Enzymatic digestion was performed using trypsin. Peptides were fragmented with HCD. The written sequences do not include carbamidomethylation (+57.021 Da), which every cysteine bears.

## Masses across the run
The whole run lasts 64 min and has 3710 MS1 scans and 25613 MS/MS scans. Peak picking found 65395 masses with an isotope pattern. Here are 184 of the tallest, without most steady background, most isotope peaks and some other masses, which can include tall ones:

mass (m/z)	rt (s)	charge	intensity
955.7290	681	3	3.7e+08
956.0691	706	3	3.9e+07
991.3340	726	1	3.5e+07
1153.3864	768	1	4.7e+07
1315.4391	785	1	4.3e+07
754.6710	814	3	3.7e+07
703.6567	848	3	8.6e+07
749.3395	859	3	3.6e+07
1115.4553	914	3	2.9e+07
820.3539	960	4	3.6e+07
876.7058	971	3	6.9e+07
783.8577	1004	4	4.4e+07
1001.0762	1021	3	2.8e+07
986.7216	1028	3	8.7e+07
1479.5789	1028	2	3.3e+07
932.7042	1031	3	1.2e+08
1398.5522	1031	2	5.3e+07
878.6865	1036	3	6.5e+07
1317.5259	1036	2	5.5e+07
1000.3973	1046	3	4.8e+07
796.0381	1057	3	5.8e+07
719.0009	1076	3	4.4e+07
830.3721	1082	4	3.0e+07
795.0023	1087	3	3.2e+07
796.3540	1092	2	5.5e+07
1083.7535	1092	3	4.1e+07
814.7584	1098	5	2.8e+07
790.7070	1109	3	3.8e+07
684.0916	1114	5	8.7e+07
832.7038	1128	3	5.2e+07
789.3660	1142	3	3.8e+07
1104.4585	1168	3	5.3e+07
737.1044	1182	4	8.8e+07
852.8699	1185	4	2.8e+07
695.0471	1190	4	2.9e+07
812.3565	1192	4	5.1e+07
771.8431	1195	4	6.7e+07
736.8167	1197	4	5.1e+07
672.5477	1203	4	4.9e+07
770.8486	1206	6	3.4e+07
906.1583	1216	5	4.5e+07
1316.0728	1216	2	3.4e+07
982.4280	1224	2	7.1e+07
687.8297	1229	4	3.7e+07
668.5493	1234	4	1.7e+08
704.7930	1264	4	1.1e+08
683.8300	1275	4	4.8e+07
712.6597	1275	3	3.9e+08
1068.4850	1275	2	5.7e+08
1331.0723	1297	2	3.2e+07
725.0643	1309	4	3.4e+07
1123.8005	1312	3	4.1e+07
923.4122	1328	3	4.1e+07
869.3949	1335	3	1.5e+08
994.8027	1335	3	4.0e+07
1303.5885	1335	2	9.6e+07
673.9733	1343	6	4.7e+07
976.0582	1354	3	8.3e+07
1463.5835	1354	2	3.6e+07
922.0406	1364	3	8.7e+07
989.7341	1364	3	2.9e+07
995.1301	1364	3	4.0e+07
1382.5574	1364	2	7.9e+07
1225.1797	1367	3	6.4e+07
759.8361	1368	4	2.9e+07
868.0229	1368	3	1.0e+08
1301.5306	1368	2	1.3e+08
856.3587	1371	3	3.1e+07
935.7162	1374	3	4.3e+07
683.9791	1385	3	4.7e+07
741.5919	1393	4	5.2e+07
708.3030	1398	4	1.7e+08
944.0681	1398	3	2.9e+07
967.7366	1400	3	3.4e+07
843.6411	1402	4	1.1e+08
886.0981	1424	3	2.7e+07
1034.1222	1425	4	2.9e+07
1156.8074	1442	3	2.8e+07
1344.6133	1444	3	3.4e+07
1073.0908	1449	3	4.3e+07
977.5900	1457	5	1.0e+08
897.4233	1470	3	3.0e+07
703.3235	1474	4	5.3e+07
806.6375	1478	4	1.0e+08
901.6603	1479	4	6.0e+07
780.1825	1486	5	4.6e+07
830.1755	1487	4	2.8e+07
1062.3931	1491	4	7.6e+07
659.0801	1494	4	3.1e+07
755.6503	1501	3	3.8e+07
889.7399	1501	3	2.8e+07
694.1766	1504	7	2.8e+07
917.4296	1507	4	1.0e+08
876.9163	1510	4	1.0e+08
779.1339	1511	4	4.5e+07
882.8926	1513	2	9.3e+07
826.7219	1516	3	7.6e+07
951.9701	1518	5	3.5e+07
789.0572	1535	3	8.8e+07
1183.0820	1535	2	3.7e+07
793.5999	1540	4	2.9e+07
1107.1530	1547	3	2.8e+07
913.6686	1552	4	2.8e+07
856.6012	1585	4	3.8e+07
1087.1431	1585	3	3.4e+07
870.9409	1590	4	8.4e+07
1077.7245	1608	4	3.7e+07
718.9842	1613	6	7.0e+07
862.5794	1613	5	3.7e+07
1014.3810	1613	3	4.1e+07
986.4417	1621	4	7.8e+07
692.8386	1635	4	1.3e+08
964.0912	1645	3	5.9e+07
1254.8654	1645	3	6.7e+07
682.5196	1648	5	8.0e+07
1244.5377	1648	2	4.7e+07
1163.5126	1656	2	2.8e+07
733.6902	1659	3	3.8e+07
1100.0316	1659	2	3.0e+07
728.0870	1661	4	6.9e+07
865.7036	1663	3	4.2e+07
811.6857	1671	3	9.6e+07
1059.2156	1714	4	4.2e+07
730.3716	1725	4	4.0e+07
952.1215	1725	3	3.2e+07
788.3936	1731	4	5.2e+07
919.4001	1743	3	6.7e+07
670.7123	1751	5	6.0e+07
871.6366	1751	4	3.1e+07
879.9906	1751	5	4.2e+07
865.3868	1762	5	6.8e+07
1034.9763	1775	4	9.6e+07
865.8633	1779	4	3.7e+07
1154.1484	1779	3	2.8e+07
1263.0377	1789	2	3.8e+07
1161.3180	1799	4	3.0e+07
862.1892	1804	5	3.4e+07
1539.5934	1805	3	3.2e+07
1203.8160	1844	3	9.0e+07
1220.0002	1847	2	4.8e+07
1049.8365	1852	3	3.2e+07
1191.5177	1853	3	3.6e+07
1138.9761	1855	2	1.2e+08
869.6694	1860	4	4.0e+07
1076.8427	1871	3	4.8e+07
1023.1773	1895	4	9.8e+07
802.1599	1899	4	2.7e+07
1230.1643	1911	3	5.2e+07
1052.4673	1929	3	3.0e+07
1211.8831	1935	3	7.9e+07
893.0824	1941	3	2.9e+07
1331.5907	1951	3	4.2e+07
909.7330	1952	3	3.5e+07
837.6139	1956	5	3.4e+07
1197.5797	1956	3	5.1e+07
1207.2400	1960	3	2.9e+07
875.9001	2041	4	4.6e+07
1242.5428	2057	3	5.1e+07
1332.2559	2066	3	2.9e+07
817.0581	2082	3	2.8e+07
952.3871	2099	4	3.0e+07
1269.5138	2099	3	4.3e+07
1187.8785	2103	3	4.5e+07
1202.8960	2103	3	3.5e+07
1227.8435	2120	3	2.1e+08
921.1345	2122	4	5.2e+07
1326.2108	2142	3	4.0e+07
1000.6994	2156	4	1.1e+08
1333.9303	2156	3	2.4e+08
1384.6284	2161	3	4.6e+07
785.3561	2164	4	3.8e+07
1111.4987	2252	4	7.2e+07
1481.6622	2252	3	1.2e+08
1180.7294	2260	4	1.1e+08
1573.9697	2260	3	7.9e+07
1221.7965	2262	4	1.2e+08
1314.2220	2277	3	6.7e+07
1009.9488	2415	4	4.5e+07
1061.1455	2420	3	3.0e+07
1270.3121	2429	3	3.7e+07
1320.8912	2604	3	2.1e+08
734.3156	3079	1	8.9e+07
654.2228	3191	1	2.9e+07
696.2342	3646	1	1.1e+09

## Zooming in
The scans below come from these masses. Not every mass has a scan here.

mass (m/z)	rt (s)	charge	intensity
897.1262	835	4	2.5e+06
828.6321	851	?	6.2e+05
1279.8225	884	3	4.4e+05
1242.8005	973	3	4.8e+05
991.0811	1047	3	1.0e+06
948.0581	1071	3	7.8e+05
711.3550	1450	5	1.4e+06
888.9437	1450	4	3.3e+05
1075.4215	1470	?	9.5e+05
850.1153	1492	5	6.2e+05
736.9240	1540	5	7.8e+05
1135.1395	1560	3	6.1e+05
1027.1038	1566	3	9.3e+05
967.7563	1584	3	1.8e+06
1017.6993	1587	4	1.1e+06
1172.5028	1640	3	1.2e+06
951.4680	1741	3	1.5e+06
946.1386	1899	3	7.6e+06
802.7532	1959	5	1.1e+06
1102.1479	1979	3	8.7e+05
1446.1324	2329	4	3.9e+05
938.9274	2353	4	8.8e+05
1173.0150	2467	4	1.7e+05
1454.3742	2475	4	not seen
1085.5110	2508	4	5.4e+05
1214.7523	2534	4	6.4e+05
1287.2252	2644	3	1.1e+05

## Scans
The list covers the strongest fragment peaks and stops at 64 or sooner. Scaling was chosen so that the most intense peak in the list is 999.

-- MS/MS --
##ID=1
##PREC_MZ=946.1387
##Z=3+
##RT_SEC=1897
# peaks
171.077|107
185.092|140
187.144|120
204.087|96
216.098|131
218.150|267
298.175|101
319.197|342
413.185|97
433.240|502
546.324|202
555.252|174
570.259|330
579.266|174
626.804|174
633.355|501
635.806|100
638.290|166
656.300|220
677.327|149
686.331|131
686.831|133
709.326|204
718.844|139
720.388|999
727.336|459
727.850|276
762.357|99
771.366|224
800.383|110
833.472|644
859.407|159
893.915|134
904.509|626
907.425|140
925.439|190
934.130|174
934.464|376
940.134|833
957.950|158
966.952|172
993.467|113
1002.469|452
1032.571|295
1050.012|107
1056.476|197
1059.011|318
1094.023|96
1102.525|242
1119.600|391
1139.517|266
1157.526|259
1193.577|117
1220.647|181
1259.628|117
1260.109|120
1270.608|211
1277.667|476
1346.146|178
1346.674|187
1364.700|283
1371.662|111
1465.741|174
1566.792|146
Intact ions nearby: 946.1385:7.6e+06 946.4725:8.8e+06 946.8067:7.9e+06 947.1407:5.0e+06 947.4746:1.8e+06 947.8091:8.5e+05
Proposed peptide: ATGSTHTAPTMTLTTSGTSQALSSLNTAK
How sure: very high
Labelled peaks: 218.150 [y2], 319.197 [y3], 433.240 [y4], 546.324 [y5], 633.355 [y6], 720.388 [y7], 833.472 [y8], 904.509 [y9], 1032.571 [y10], 1119.600 [y11], 1220.647 [y12], 1277.667 [y13], 1364.700 [y14], 1465.741 [y15], 1566.792 [y16], 555.252 [b6], 656.300 [b7], 727.336 [b8], 925.439 [b10], 1056.476 [b11], 1157.526 [b12], 579.266 [b12++], 1270.608 [b13], 635.806 [b13++], 1371.662 [b14], 686.331 [b14++], 859.407 [b18++], 966.952 [b20++], 1002.469 [b21++], 1059.011 [b22++], 1102.525 [b23++], 638.290 [b7-H2O], 709.326 [b8-H2O], 907.425 [b10-H2O], 1139.517 [b12-H2O], 570.259 [b12-H2O++], 626.804 [b13-H2O++], 677.327 [b14-H2O++], 727.850 [b15-H2O++], 771.366 [b16-H2O++], 893.915 [b19-H2O++], 957.950 [b20-H2O++], 993.467 [b21-H2O++], 1050.012 [b22-H2O++], 1094.023 [b23-NH3++], 1193.577 [b25-H2O++], 940.134 [p-H2O+++], 216.098 [int(SQ)], 686.831 [b14++ iso1]

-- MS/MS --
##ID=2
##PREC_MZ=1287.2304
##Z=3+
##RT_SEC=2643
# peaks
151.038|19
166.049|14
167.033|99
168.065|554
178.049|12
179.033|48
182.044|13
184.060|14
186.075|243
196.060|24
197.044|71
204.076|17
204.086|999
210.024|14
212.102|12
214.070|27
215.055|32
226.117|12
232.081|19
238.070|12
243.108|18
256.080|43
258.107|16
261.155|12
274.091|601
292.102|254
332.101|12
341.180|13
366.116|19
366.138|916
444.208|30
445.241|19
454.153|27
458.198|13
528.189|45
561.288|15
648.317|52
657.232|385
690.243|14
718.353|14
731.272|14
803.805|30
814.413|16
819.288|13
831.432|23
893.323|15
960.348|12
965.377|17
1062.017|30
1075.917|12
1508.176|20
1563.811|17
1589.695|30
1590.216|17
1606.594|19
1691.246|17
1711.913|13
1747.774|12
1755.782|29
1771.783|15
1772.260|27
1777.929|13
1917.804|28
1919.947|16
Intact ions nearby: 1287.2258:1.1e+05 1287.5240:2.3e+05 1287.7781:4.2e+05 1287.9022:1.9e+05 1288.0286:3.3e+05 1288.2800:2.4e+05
Proposed peptide: no confident match

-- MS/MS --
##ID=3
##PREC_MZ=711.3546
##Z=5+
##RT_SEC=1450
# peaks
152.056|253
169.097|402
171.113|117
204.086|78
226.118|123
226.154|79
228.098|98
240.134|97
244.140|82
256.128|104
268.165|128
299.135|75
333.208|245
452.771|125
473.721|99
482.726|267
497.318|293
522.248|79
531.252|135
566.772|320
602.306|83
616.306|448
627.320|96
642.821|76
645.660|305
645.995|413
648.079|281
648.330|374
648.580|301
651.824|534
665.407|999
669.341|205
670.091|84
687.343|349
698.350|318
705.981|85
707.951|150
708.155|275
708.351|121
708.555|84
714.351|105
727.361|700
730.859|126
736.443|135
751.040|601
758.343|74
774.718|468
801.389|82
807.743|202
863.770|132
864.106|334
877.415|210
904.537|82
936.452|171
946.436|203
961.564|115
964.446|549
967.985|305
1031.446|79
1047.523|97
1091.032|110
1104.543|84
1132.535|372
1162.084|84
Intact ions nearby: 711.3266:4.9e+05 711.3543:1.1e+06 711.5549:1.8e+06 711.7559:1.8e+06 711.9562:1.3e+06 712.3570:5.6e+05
Proposed peptide: SRPQASSYSPAVAASSAPATHTSYSEGPAAPAPKPR
How sure: very high
Labelled peaks: 497.318 [y4], 665.407 [y6], 333.208 [y6++], 736.443 [y7], 904.537 [y9], 452.771 [y9++], 961.564 [y10], 967.985 [y19++], 645.660 [y19+++], 669.341 [y20+++], 698.350 [y21+++], 727.361 [y22+++], 751.040 [y23+++], 774.718 [y24+++], 807.743 [y25+++], 863.770 [y27+++], 244.140 [b2], 627.320 [b6], 714.351 [b7], 877.415 [b8], 964.446 [b9], 482.726 [b9++], 531.252 [b10++], 1132.535 [b11], 566.772 [b11++], 616.306 [b12++], 651.824 [b13++], 687.343 [b14++], 730.859 [b15++], 946.436 [b9-H2O], 473.721 [b9-H2O++], 522.248 [b10-H2O++], 642.821 [b13-H2O++], 936.452 [a9], 1104.543 [a11], 707.951 [p-NH3^5], 169.097 [int(PA)], 171.113 [int(AV)], 226.118 [int(PQ)], 226.154 [int(PK)], 240.134 [int(APA)], 256.128 [int(SPA)], 268.165 [int(PAV)], 645.995 [y19+++ iso1], 708.155 [p-NH3^5 iso1], 708.351 [p-NH3^5 iso2], 708.555 [p-NH3^5 iso3], 864.106 [y27+++ iso1]

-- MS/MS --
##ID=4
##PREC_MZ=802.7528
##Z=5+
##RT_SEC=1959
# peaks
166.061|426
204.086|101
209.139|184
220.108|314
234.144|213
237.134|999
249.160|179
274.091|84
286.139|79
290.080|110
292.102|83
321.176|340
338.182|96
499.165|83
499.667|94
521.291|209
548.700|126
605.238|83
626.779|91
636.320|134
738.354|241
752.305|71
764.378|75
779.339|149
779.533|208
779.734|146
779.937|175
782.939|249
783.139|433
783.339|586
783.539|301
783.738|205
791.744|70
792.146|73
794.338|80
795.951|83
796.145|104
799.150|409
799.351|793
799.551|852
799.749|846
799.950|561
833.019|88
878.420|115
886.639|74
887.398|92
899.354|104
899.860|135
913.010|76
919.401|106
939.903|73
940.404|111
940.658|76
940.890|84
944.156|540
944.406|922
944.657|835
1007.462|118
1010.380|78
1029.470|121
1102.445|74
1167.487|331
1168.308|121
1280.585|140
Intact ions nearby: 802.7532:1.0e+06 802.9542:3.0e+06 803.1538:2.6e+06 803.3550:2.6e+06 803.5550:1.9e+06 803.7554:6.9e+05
Proposed peptide: VHTECCHGDLLECADDRADLAKYICENQDSISSK
How sure: high
Labelled peaks: 234.144 [y2], 321.176 [y3], 521.291 [y5], 636.320 [y6], 764.378 [y7], 878.420 [y8], 1007.462 [y9], 1167.487 [y10], 1280.585 [y11], 738.354 [y19+++], 1029.470 [y27+++], 782.939 [y33^5], 237.134 [b2], 338.182 [b3], 548.700 [b9++], 605.238 [b10++], 899.354 [b15++], 752.305 [b19+++], 209.139 [a2], 799.150 [p-H2O^5], 799.351 [p-NH3^5], 286.139 [int(GDL)], 783.139 [y33^5 iso1], 783.339 [y33^5 iso2], 783.539 [y33^5 iso3], 799.551 [p-NH3^5 iso1], 799.749 [p-NH3^5 iso2], 799.950 [p-NH3^5 iso3], 899.860 [b15++ iso1]

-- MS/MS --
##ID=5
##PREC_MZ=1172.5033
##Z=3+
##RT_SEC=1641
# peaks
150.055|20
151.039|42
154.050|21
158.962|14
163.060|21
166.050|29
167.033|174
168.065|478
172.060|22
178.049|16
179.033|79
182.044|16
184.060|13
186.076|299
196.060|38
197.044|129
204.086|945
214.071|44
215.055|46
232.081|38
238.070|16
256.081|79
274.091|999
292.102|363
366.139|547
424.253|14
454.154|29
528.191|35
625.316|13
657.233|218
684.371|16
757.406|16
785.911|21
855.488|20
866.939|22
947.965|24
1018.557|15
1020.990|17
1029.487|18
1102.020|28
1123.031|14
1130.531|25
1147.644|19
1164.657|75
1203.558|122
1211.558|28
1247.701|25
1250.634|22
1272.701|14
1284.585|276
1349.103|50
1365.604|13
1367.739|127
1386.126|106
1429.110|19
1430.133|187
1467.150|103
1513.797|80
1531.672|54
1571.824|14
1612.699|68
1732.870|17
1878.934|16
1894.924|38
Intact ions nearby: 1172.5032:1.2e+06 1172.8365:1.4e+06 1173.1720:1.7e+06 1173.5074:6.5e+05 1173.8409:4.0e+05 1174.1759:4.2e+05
Proposed peptide: KVVN[Glycan:HexNAc4Hex5Fuc1NeuAc2]VSDLYK
How sure: high
Labelled peaks: 625.316 [y5], 855.488 [b8], 1018.557 [b9], 424.253 [b4-NH3], 168.065 [HexNAc-2H2O], 186.076 [HexNAc-H2O], 204.086 [HexNAc], 274.091 [NeuAc-H2O], 292.102 [NeuAc], 366.139 [HexHexNAc], 528.191 [Hex2HexNAc], 657.233 [HexHexNAcNeuAc], 684.371 [Y1++], 757.406 [Y1+Fuc++], 785.911 [Y2++], 866.939 [Y3++], 947.965 [Y4++], 1164.657 [Y0], 1367.739 [Y1], 1513.797 [Y1+Fuc], 1732.870 [Y3], 1894.924 [Y4]

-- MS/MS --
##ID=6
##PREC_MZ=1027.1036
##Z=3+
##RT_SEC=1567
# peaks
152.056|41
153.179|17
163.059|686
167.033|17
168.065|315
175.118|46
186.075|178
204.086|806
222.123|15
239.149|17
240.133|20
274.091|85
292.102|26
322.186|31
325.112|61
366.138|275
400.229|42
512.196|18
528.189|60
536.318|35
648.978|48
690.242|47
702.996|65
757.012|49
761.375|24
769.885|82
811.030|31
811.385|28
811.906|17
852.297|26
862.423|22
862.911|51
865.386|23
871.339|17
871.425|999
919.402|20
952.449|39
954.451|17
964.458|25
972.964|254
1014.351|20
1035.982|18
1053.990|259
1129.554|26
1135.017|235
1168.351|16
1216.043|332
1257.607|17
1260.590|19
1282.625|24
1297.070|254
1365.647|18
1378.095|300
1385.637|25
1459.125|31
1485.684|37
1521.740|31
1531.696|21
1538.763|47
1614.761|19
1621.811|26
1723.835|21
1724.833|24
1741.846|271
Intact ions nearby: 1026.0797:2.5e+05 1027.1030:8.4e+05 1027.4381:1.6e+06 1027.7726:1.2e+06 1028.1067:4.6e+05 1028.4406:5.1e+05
Proposed peptide: KQNNGAFNETLFR with an N-glycan of about 1541 Da, composition not settled
How sure: high
Labelled peaks: 175.118 [y1], 322.186 [y2], 536.318 [y4], 1282.625 [y11], 239.149 [b2-H2O], 240.133 [b2-NH3], 168.065 [HexNAc-2H2O], 186.075 [HexNAc-H2O], 204.086 [HexNAc], 366.138 [HexHexNAc], 528.189 [Hex2HexNAc], 648.978 [Y2+++], 702.996 [Y3+++], 757.012 [Y4+++], 769.885 [Y0++], 811.030 [Y5+++], 871.425 [Y1++], 972.964 [Y2++], 1053.990 [Y3++], 1135.017 [Y4++], 1216.043 [Y5++], 1538.763 [Y0], 1741.846 [Y1]

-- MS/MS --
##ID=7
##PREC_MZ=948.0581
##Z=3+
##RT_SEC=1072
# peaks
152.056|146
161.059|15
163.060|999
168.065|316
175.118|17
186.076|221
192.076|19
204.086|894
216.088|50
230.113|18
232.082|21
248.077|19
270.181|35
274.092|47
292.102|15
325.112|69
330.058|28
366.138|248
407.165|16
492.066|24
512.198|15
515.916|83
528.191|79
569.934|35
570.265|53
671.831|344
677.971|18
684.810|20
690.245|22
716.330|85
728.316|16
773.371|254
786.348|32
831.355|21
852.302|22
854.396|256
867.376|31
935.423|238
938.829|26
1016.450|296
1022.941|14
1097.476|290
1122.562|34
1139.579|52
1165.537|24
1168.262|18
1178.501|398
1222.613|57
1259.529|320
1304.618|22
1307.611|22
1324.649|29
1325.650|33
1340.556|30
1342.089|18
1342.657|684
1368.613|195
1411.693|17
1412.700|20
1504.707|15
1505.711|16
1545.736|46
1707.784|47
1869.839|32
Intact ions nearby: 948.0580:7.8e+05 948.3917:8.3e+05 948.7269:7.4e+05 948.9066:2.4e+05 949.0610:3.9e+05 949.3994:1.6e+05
Proposed peptide: LGVIEDHSNR plus an N-glycan near 1703 Da; its composition is open
How sure: high
Labelled peaks: 175.118 [y1], 270.181 [b3], 168.065 [HexNAc-2H2O], 186.076 [HexNAc-H2O], 204.086 [HexNAc], 366.138 [HexHexNAc], 515.916 [Y2+++], 528.191 [Hex2HexNAc], 569.934 [Y3+++], 671.831 [Y1++], 677.971 [Y5+++], 773.371 [Y2++], 854.396 [Y3++], 935.423 [Y4++], 1016.450 [Y5++], 1139.579 [Y0], 1342.657 [Y1], 1545.736 [Y2], 1707.784 [Y3], 1869.839 [Y4], 570.265 [Y3+++ iso1]

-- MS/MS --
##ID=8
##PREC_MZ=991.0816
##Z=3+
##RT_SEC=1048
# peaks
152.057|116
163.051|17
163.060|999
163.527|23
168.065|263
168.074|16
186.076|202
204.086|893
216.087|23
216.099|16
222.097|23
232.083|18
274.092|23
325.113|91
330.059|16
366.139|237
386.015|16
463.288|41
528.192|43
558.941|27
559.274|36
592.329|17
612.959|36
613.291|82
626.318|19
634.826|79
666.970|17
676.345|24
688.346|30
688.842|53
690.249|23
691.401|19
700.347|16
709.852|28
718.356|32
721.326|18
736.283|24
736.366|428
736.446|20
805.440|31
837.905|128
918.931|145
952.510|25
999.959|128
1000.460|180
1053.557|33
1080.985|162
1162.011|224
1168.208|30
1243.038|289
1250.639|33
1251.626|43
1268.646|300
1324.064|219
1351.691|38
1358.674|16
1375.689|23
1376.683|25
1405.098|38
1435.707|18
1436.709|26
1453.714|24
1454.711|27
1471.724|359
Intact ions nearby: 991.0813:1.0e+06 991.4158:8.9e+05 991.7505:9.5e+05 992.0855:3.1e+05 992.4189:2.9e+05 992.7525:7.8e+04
Proposed peptide: NTTFNVESTKK, glycosylated (about 1703 Da of glycan, composition uncertain)
How sure: high
Labelled peaks: 463.288 [y4], 592.329 [y5], 691.401 [y6], 805.440 [y7], 952.510 [y8], 1053.557 [y9], 216.099 [b2], 168.065 [HexNAc-2H2O], 186.076 [HexNAc-H2O], 204.086 [HexNAc], 366.139 [HexHexNAc], 528.192 [Hex2HexNAc], 558.941 [Y2+++], 612.959 [Y3+++], 634.826 [Y0++], 666.970 [Y4+++], 736.366 [Y1++], 837.905 [Y2++], 918.931 [Y3++], 999.959 [Y4++], 1080.985 [Y5++], 1268.646 [Y0], 1471.724 [Y1], 559.274 [Y2+++ iso1], 1000.460 [Y4++ iso1]

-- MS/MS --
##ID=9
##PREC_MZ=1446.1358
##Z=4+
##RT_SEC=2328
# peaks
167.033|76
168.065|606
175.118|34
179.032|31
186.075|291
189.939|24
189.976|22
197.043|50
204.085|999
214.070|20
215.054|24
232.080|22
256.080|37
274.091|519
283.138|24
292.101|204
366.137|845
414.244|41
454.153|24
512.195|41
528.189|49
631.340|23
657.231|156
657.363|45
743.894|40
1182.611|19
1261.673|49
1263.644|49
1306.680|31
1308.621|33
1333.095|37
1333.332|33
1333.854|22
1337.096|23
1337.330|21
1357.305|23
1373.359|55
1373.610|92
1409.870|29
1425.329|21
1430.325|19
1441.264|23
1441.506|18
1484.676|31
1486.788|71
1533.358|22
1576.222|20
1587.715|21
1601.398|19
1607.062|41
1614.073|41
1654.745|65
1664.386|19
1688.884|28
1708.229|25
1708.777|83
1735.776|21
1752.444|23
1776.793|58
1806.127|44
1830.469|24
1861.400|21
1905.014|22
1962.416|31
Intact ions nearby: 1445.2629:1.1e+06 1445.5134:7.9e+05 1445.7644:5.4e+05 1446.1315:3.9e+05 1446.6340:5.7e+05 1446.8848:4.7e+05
Proposed peptide: no peptide assigned

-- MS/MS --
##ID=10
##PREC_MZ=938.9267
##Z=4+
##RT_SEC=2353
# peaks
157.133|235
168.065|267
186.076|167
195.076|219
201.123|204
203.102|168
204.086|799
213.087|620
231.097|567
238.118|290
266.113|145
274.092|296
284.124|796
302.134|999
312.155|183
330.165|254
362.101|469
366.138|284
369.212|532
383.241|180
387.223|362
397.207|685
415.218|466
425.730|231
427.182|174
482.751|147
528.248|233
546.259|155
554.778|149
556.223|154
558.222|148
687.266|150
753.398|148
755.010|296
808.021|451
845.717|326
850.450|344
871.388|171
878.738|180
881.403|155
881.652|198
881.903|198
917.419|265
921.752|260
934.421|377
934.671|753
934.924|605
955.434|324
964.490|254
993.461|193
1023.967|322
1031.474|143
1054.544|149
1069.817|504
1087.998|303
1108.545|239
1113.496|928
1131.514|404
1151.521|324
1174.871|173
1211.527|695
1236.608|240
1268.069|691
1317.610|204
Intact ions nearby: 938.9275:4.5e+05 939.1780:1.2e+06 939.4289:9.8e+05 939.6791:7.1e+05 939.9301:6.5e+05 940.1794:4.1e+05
Proposed peptide: ETAIMDDLTEVLCSGAGGVHSGGSGDGAGSGGPGAQNHVK
How sure: very high
Labelled peaks: 383.241 [y3], 753.398 [y7], 850.450 [y8], 425.730 [y8++], 964.490 [y10], 482.751 [y10++], 1108.545 [y12], 554.778 [y12++], 1236.608 [y14], 917.419 [y21++], 1023.967 [y24++], 1087.998 [y26++], 1131.514 [y27++], 1211.527 [y28++], 808.021 [y28+++], 1268.069 [y29++], 845.717 [y29+++], 1317.610 [y30++], 878.738 [y30+++], 921.752 [y31+++], 955.434 [y32+++], 1031.474 [y34+++], 1069.817 [y35+++], 1113.496 [y36+++], 1174.871 [y38+++], 881.403 [y38++++], 231.097 [b2], 302.134 [b3], 415.218 [b4], 546.259 [b5], 213.087 [b2-H2O], 284.124 [b3-H2O], 397.207 [b4-H2O], 528.248 [b5-H2O], 871.388 [b8-H2O], 203.102 [a2], 387.223 [a4], 934.421 [p-H2O++++], 934.671 [p-NH3++++], 312.155 [int(DLT-H2O)], 330.165 [int(DLT)], 362.101 [int(MDD)], 881.652 [y38++++ iso1], 881.903 [y38++++ iso2], 934.924 [p-NH3++++ iso1]

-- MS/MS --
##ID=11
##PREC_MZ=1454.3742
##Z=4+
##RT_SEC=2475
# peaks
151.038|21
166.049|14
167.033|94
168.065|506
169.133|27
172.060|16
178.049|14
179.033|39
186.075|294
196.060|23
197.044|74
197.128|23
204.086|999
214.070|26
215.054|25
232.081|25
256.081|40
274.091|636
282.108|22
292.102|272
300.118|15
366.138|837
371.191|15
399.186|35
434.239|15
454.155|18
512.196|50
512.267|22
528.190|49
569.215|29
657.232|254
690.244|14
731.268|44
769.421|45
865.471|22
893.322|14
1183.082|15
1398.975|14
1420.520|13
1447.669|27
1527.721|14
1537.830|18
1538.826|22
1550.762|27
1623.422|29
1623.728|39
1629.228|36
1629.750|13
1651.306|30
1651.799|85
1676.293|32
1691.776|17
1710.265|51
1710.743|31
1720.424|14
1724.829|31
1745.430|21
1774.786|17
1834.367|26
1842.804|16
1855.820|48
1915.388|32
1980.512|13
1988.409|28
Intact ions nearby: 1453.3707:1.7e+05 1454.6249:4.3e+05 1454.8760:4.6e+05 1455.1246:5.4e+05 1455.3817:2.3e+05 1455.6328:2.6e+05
Proposed peptide: not identified

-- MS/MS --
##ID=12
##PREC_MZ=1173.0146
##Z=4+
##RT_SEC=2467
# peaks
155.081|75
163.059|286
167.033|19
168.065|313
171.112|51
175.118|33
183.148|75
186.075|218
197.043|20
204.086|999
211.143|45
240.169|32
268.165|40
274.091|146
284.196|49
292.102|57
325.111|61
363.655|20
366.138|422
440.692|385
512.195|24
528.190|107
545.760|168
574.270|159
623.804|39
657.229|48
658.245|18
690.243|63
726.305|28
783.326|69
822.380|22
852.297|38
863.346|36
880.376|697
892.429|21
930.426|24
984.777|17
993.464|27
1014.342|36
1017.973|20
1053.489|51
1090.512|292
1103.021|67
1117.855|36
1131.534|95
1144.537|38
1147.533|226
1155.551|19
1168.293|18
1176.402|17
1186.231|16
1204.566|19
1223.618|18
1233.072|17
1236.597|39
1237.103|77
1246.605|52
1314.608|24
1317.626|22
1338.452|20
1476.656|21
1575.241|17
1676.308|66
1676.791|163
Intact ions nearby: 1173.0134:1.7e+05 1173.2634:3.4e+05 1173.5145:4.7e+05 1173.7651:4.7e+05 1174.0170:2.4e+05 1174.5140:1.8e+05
Proposed peptide: unassigned

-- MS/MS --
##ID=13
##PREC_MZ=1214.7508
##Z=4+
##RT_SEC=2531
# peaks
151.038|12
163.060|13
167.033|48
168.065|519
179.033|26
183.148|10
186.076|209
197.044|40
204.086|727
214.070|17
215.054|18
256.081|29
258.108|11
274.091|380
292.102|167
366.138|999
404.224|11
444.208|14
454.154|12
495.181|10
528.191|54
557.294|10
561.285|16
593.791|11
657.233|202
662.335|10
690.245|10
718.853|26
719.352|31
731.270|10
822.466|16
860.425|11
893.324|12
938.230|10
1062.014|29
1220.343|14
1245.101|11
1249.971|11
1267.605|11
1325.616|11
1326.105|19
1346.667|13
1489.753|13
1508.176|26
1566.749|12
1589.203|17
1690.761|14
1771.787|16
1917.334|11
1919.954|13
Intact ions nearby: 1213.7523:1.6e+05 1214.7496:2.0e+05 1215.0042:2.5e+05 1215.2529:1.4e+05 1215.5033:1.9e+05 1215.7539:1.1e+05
Proposed peptide: no confident match

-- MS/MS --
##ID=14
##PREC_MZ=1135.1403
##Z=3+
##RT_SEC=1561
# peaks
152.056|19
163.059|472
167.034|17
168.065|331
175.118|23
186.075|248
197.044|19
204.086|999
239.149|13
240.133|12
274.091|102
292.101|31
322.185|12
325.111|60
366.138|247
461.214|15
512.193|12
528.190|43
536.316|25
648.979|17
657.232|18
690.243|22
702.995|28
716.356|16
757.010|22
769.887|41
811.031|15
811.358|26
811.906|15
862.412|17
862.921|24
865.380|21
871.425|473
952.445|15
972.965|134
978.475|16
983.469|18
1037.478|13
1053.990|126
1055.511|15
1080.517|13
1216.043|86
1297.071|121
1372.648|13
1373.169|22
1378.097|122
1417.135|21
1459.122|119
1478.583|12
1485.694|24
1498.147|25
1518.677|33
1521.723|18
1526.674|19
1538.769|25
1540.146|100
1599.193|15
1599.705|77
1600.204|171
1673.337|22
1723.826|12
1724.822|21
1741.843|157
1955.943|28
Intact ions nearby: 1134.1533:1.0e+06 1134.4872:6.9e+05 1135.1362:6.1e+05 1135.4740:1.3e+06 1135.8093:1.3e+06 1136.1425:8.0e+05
Proposed peptide: KQNNGAFNETLFR with an N-glycan of about 1865 Da, composition not settled
How sure: high
Labelled peaks: 175.118 [y1], 322.185 [y2], 536.316 [y4], 239.149 [b2-H2O], 240.133 [b2-NH3], 168.065 [HexNAc-2H2O], 186.075 [HexNAc-H2O], 204.086 [HexNAc], 366.138 [HexHexNAc], 528.190 [Hex2HexNAc], 648.979 [Y2+++], 702.995 [Y3+++], 757.010 [Y4+++], 769.887 [Y0++], 811.031 [Y5+++], 871.425 [Y1++], 972.965 [Y2++], 1053.990 [Y3++], 1216.043 [Y5++], 1538.769 [Y0], 1741.843 [Y1], 811.358 [Y5+++ iso1]

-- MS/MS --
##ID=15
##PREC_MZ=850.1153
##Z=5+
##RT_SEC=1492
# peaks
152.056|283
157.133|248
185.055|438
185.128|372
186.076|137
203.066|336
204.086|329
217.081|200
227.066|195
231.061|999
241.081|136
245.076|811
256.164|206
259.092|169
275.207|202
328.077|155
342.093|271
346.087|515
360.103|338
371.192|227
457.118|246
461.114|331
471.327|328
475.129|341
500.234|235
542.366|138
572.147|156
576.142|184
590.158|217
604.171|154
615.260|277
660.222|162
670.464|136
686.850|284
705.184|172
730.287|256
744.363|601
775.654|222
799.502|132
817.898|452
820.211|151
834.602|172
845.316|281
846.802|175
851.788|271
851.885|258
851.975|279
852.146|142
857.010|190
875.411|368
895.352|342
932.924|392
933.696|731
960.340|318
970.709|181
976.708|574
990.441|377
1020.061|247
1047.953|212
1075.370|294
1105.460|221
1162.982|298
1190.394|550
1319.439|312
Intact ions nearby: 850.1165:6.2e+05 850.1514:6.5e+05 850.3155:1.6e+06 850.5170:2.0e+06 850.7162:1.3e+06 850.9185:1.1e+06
Proposed peptide: LAADEDDDDDDEEDDDEDDDDDDFDDEEAEEKAPVKK
How sure: very high
Labelled peaks: 275.207 [y2], 471.327 [y4], 542.366 [y5], 670.464 [y6], 799.502 [y7], 686.850 [y12++], 744.363 [y13++], 817.898 [y14++], 875.411 [y15++], 932.924 [y16++], 990.441 [y17++], 1047.953 [y18++], 1105.460 [y19++], 1162.982 [y20++], 775.654 [y20+++], 857.010 [y22+++], 895.352 [y23+++], 933.696 [y24+++], 976.708 [y25+++], 185.128 [b2], 256.164 [b3], 371.192 [b4], 500.234 [b5], 615.260 [b6], 730.287 [b7], 845.316 [b8], 960.340 [b9], 1075.370 [b10], 1190.394 [b11], 1319.439 [b12], 157.133 [a2], 203.066 [int(DD-CO)], 217.081 [int(DE-CO)], 227.066 [int(DE-H2O)], 231.061 [int(DD)], 241.081 [int(EE-H2O)], 245.076 [int(DE)], 259.092 [int(EE)], 342.093 [int(DED-H2O)], 346.087 [int(DDD)], 360.103 [int(DED)], 461.114 [int(DDDD)], 475.129 [int(DEDD)]

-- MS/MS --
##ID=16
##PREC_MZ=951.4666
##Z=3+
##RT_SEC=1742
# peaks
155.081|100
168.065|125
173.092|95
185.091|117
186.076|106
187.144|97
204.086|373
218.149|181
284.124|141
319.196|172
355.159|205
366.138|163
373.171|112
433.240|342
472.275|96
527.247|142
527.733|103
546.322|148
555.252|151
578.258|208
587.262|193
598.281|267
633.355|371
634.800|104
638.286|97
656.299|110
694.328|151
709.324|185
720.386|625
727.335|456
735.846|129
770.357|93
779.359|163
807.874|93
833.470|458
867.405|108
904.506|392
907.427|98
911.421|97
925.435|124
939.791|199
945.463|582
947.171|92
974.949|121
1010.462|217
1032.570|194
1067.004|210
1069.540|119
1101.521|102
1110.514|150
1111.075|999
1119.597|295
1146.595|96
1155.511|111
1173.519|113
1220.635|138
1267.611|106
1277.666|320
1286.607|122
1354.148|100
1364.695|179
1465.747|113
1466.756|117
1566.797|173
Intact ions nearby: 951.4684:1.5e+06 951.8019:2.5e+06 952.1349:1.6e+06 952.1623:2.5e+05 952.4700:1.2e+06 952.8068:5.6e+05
Against scan 1, this peptide measures about 15.98 Da heavier. Recurring here: scan 1's y9, y10, y11, y12, y13, y14, y15 and y16. Moved by the same mass, divided by the ion's charge: scan 1's b12 to 1173.519, b12++ to 587.262, b13 to 1286.607, b14++ to 694.328, b18++ to 867.405.
Proposed peptide: ATGSTHTAPTM[Oxidation]TLTTSGTSQALSSLNTAK
How sure: very high
Labelled peaks: 218.149 [y2], 319.196 [y3], 433.240 [y4], 546.322 [y5], 633.355 [y6], 720.386 [y7], 833.470 [y8], 904.506 [y9], 1032.570 [y10], 1119.597 [y11], 1220.635 [y12], 1277.666 [y13], 1364.695 [y14], 1465.747 [y15], 1566.797 [y16], 173.092 [b2], 555.252 [b6], 656.299 [b7], 727.335 [b8], 925.435 [b10], 1173.519 [b12], 587.262 [b12++], 1286.607 [b13], 694.328 [b14++], 867.405 [b18++], 974.949 [b20++], 1010.462 [b21++], 1067.004 [b22++], 1110.514 [b23++], 1267.611 [b26++], 155.081 [b2-H2O], 638.286 [b7-H2O], 709.324 [b8-H2O], 907.427 [b10-H2O], 527.733 [b11-H2O++], 1155.511 [b12-H2O], 578.258 [b12-H2O++], 634.800 [b13-H2O++], 735.846 [b15-H2O++], 779.359 [b16-H2O++], 807.874 [b17-H2O++], 1101.521 [b23-H2O++], 945.463 [p-H2O+++], 1466.756 [y15 iso1]

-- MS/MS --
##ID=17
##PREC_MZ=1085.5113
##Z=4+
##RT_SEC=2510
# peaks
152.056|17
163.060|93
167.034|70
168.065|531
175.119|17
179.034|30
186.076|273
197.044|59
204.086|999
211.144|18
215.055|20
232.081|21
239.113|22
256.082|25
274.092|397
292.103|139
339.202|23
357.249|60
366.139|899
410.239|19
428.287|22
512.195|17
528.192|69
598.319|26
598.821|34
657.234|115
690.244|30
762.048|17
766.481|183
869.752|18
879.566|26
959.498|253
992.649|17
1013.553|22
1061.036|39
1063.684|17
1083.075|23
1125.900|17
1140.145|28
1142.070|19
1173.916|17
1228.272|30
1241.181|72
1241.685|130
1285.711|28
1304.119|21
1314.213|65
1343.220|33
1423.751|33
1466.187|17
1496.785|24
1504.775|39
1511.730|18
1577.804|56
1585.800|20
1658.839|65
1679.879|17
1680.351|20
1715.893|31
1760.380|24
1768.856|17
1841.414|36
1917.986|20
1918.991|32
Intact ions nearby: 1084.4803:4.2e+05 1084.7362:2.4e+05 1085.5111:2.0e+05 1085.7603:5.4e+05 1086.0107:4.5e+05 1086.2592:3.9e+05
Proposed peptide: IYSN[Glycan:HexNAc4Hex5Fuc1NeuAc1]HSALESLALIPLQAPLK picked at isotope +1
How sure: high
Labelled peaks: 357.249 [y3], 428.287 [y4], 766.481 [y7], 879.566 [y8], 992.649 [y9], 1063.684 [y10], 168.065 [HexNAc-2H2O], 186.076 [HexNAc-H2O], 204.086 [HexNAc], 274.092 [NeuAc-H2O], 292.103 [NeuAc], 366.139 [HexHexNAc], 512.195 [HexHexNAcFuc], 528.192 [Hex2HexNAc], 657.234 [HexHexNAcNeuAc], 1241.181 [Y1++], 1314.213 [Y1+Fuc++], 1423.751 [Y3++], 1504.775 [Y4++], 1585.800 [Y5++], 211.144 [int(IP)], 339.202 [int(PLQ)], 410.239 [int(PLQA)], 1241.685 [Y1++ iso1]

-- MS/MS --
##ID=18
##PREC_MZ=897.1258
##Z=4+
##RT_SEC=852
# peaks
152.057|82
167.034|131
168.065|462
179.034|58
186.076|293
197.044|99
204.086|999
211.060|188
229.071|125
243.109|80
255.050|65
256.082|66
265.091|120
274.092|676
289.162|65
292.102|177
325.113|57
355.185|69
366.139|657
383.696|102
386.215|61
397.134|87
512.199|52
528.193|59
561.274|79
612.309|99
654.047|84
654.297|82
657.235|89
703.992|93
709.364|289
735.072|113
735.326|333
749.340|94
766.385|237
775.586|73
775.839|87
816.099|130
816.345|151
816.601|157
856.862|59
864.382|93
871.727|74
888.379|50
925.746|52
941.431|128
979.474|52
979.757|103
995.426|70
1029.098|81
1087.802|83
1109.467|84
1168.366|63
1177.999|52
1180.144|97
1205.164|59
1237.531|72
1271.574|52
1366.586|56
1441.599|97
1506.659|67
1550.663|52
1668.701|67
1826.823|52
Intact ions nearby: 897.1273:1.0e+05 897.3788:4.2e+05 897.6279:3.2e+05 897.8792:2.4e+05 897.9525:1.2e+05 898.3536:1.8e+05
Proposed peptide: none found

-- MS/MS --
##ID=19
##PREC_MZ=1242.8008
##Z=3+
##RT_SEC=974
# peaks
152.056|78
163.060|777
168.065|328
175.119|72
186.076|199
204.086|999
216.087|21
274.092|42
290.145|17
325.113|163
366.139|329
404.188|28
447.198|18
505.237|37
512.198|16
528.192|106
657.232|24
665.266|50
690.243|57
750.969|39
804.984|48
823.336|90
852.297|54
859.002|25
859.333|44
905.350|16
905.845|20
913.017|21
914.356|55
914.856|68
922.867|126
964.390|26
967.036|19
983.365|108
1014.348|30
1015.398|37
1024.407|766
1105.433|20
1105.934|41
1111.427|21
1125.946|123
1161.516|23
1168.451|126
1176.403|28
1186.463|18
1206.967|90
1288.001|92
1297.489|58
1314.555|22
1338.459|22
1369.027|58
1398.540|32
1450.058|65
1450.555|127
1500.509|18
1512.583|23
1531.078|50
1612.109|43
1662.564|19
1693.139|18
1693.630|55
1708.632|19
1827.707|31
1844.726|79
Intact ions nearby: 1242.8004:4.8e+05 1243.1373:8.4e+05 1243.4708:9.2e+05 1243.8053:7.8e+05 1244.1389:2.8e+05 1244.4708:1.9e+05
Proposed peptide: FANNTEGQCGTCTNDR with an N-glycan of about 1882 Da, composition not settled
How sure: high
Labelled peaks: 175.119 [y1], 290.145 [y2], 404.188 [y3], 505.237 [y4], 665.266 [y5], 823.336 [y7], 983.365 [y8], 1111.427 [y9], 1168.451 [y10], 1297.489 [y11], 1398.540 [y12], 1512.583 [y13], 447.198 [b4], 168.065 [HexNAc-2H2O], 186.076 [HexNAc-H2O], 204.086 [HexNAc], 274.092 [NeuAc-H2O], 366.139 [HexHexNAc], 512.198 [HexHexNAcFuc], 528.192 [Hex2HexNAc], 657.232 [HexHexNAcNeuAc], 750.969 [Y2+++], 804.984 [Y3+++], 859.002 [Y4+++], 913.017 [Y5+++], 922.867 [Y0++], 1024.407 [Y1++], 1125.946 [Y2++], 1206.967 [Y3++], 1288.001 [Y4++], 1369.027 [Y5++], 1844.726 [Y0], 859.333 [Y4+++ iso1]

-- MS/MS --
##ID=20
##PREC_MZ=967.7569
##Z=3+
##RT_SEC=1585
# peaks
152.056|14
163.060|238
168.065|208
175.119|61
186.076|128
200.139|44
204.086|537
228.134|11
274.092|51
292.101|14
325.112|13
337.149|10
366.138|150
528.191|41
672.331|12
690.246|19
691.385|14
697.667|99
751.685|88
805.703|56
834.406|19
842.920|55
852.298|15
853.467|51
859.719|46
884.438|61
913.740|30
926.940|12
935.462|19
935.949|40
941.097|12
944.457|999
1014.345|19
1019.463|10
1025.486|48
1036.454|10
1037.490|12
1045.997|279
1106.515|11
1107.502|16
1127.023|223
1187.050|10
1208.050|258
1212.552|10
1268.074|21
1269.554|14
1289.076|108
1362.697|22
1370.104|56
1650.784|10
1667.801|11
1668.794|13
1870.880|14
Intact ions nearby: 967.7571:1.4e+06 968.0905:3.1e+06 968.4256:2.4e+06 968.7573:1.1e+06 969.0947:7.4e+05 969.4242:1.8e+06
Proposed peptide: NINSSCRPGPGAWLR, glycosylated (about 1216 Da of glycan, composition uncertain)
How sure: high
Labelled peaks: 175.119 [y1], 853.467 [y8], 672.331 [y12++], 228.134 [b2], 200.139 [a2], 168.065 [HexNAc-2H2O], 186.076 [HexNAc-H2O], 204.086 [HexNAc], 366.138 [HexHexNAc], 528.191 [Hex2HexNAc], 697.667 [Y2+++], 751.685 [Y3+++], 805.703 [Y4+++], 842.920 [Y0++], 859.719 [Y5+++], 944.457 [Y1++], 1045.997 [Y2++], 1127.023 [Y3++], 1208.050 [Y4++], 1289.076 [Y5++]

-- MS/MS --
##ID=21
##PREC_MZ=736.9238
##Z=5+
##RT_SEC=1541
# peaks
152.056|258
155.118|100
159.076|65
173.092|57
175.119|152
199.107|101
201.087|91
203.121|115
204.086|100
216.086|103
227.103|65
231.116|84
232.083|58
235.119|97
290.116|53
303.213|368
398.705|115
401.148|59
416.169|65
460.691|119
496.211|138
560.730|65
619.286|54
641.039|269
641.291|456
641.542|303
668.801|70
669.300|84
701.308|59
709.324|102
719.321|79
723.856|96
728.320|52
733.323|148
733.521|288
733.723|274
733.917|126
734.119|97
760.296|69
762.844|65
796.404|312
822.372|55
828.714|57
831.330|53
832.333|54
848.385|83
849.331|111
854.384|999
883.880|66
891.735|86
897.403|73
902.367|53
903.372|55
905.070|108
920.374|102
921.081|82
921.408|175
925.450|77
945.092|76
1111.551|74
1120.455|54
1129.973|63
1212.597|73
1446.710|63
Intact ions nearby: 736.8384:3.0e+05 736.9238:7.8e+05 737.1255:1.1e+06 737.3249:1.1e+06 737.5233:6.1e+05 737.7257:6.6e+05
Proposed peptide: MGTESQGSAAAEPEDDSFHWTPHTSVEPGHSDKR
How sure: high
Labelled peaks: 175.119 [y1], 303.213 [y2], 796.404 [y7], 398.705 [y7++], 925.450 [y8], 1111.551 [y10], 1212.597 [y11], 1446.710 [y13], 723.856 [y13++], 854.384 [y22+++], 897.403 [y23+++], 921.081 [y24+++], 290.116 [b3], 849.331 [b9], 920.374 [b10], 1120.455 [b12], 401.148 [b4-H2O], 760.296 [b8-H2O], 831.330 [b9-H2O], 902.367 [b10-H2O], 733.323 [p-H2O^5], 733.521 [p-NH3^5], 159.076 [int(GT)], 173.092 [int(AE-CO)], 199.107 [int(TP)], 201.087 [int(AE)], 227.103 [int(EP)], 235.119 [int(PH)], 733.723 [p-NH3^5 iso1], 733.917 [p-NH3^5 iso2], 734.119 [p-NH3^5 iso3], 832.333 [b9-H2O iso1], 903.372 [b10-H2O iso1], 921.408 [y24+++ iso1]

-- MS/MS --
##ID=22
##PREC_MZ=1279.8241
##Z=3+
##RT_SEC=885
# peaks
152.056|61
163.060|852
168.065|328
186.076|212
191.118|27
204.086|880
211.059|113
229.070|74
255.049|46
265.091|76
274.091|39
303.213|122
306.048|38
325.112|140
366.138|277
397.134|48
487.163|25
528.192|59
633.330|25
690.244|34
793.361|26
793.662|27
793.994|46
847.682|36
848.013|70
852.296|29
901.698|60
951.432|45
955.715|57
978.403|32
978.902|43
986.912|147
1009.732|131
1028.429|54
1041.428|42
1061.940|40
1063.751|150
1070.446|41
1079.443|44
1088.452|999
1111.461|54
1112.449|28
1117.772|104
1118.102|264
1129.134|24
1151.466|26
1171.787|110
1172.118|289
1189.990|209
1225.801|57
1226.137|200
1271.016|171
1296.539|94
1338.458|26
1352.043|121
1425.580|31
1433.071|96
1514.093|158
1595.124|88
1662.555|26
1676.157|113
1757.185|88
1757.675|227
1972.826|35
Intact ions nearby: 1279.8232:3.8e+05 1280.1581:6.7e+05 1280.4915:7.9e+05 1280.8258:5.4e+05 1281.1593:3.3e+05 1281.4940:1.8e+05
Proposed peptide: FANNTEGQCGTCTNDRK with an N-glycan of about 1865 Da, composition not settled
How sure: high
Labelled peaks: 303.213 [y2], 633.330 [y5], 793.361 [y6], 951.432 [y8], 1111.461 [y9], 1296.539 [y11], 1425.580 [y12], 191.118 [a2], 168.065 [HexNAc-2H2O], 186.076 [HexNAc-H2O], 204.086 [HexNAc], 366.138 [HexHexNAc], 528.192 [Hex2HexNAc], 793.662 [Y2+++], 847.682 [Y3+++], 901.698 [Y4+++], 955.715 [Y5+++], 986.912 [Y0++], 1088.452 [Y1++], 1189.990 [Y2++], 1271.016 [Y3++], 1352.043 [Y4++], 1433.071 [Y5++], 1972.826 [Y0], 793.994 [Y2+++ iso1], 848.013 [Y3+++ iso1]

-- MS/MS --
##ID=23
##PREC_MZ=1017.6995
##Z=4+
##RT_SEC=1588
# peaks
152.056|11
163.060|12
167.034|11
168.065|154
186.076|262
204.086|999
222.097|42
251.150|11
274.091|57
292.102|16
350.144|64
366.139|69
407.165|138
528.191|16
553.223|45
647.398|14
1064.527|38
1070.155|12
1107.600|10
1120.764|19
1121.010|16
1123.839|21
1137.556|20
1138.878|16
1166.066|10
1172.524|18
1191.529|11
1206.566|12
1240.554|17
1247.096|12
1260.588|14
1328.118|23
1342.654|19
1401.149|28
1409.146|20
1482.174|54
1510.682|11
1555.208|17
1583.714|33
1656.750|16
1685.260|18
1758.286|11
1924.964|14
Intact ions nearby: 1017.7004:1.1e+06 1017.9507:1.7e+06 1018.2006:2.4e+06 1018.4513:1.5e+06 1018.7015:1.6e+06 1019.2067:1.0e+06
Proposed peptide: not identified

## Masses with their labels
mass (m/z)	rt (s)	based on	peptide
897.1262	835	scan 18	not assigned
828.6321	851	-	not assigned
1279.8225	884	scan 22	FANNTEGQCGTCTNDRK with an N-glycan of about 1865 Da, composition not settled
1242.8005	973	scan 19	FANNTEGQCGTCTNDR carrying about 1882 Da of N-glycan of unsettled composition
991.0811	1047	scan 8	NTTFNVESTKK carrying about 1703 Da of N-glycan of unsettled composition
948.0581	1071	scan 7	LGVIEDHSNR carrying about 1703 Da of N-glycan of unsettled composition
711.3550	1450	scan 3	SRPQASSYSPAVAASSAPATHTSYSEGPAAPAPKPR
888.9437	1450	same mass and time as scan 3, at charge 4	SRPQASSYSPAVAASSAPATHTSYSEGPAAPAPKPR
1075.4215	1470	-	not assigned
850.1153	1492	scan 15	LAADEDDDDDDEEDDDEDDDDDDFDDEEAEEKAPVKK
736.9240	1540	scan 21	MGTESQGSAAAEPEDDSFHWTPHTSVEPGHSDKR
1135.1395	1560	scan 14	KQNNGAFNETLFR, glycosylated (about 1865 Da of glycan, composition uncertain)
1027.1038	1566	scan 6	KQNNGAFNETLFR plus an N-glycan near 1541 Da; its composition is open
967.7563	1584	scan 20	NINSSCRPGPGAWLR plus an N-glycan near 1216 Da; its composition is open
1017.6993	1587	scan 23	not assigned
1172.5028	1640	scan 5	KVVN[Glycan:HexNAc4Hex5Fuc1NeuAc2]VSDLYK
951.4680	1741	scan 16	ATGSTHTAPTM[Oxidation]TLTTSGTSQALSSLNTAK
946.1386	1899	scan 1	ATGSTHTAPTMTLTTSGTSQALSSLNTAK
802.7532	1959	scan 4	VHTECCHGDLLECADDRADLAKYICENQDSISSK
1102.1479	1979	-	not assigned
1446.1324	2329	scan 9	not assigned
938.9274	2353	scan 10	ETAIMDDLTEVLCSGAGGVHSGGSGDGAGSGGPGAQNHVK
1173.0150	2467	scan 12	not assigned
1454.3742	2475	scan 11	not assigned
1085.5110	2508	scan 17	IYSN[Glycan:HexNAc4Hex5Fuc1NeuAc1]HSALESLALIPLQAPLK picked at isotope +1
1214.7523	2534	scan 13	not assigned
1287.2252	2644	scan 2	not assigned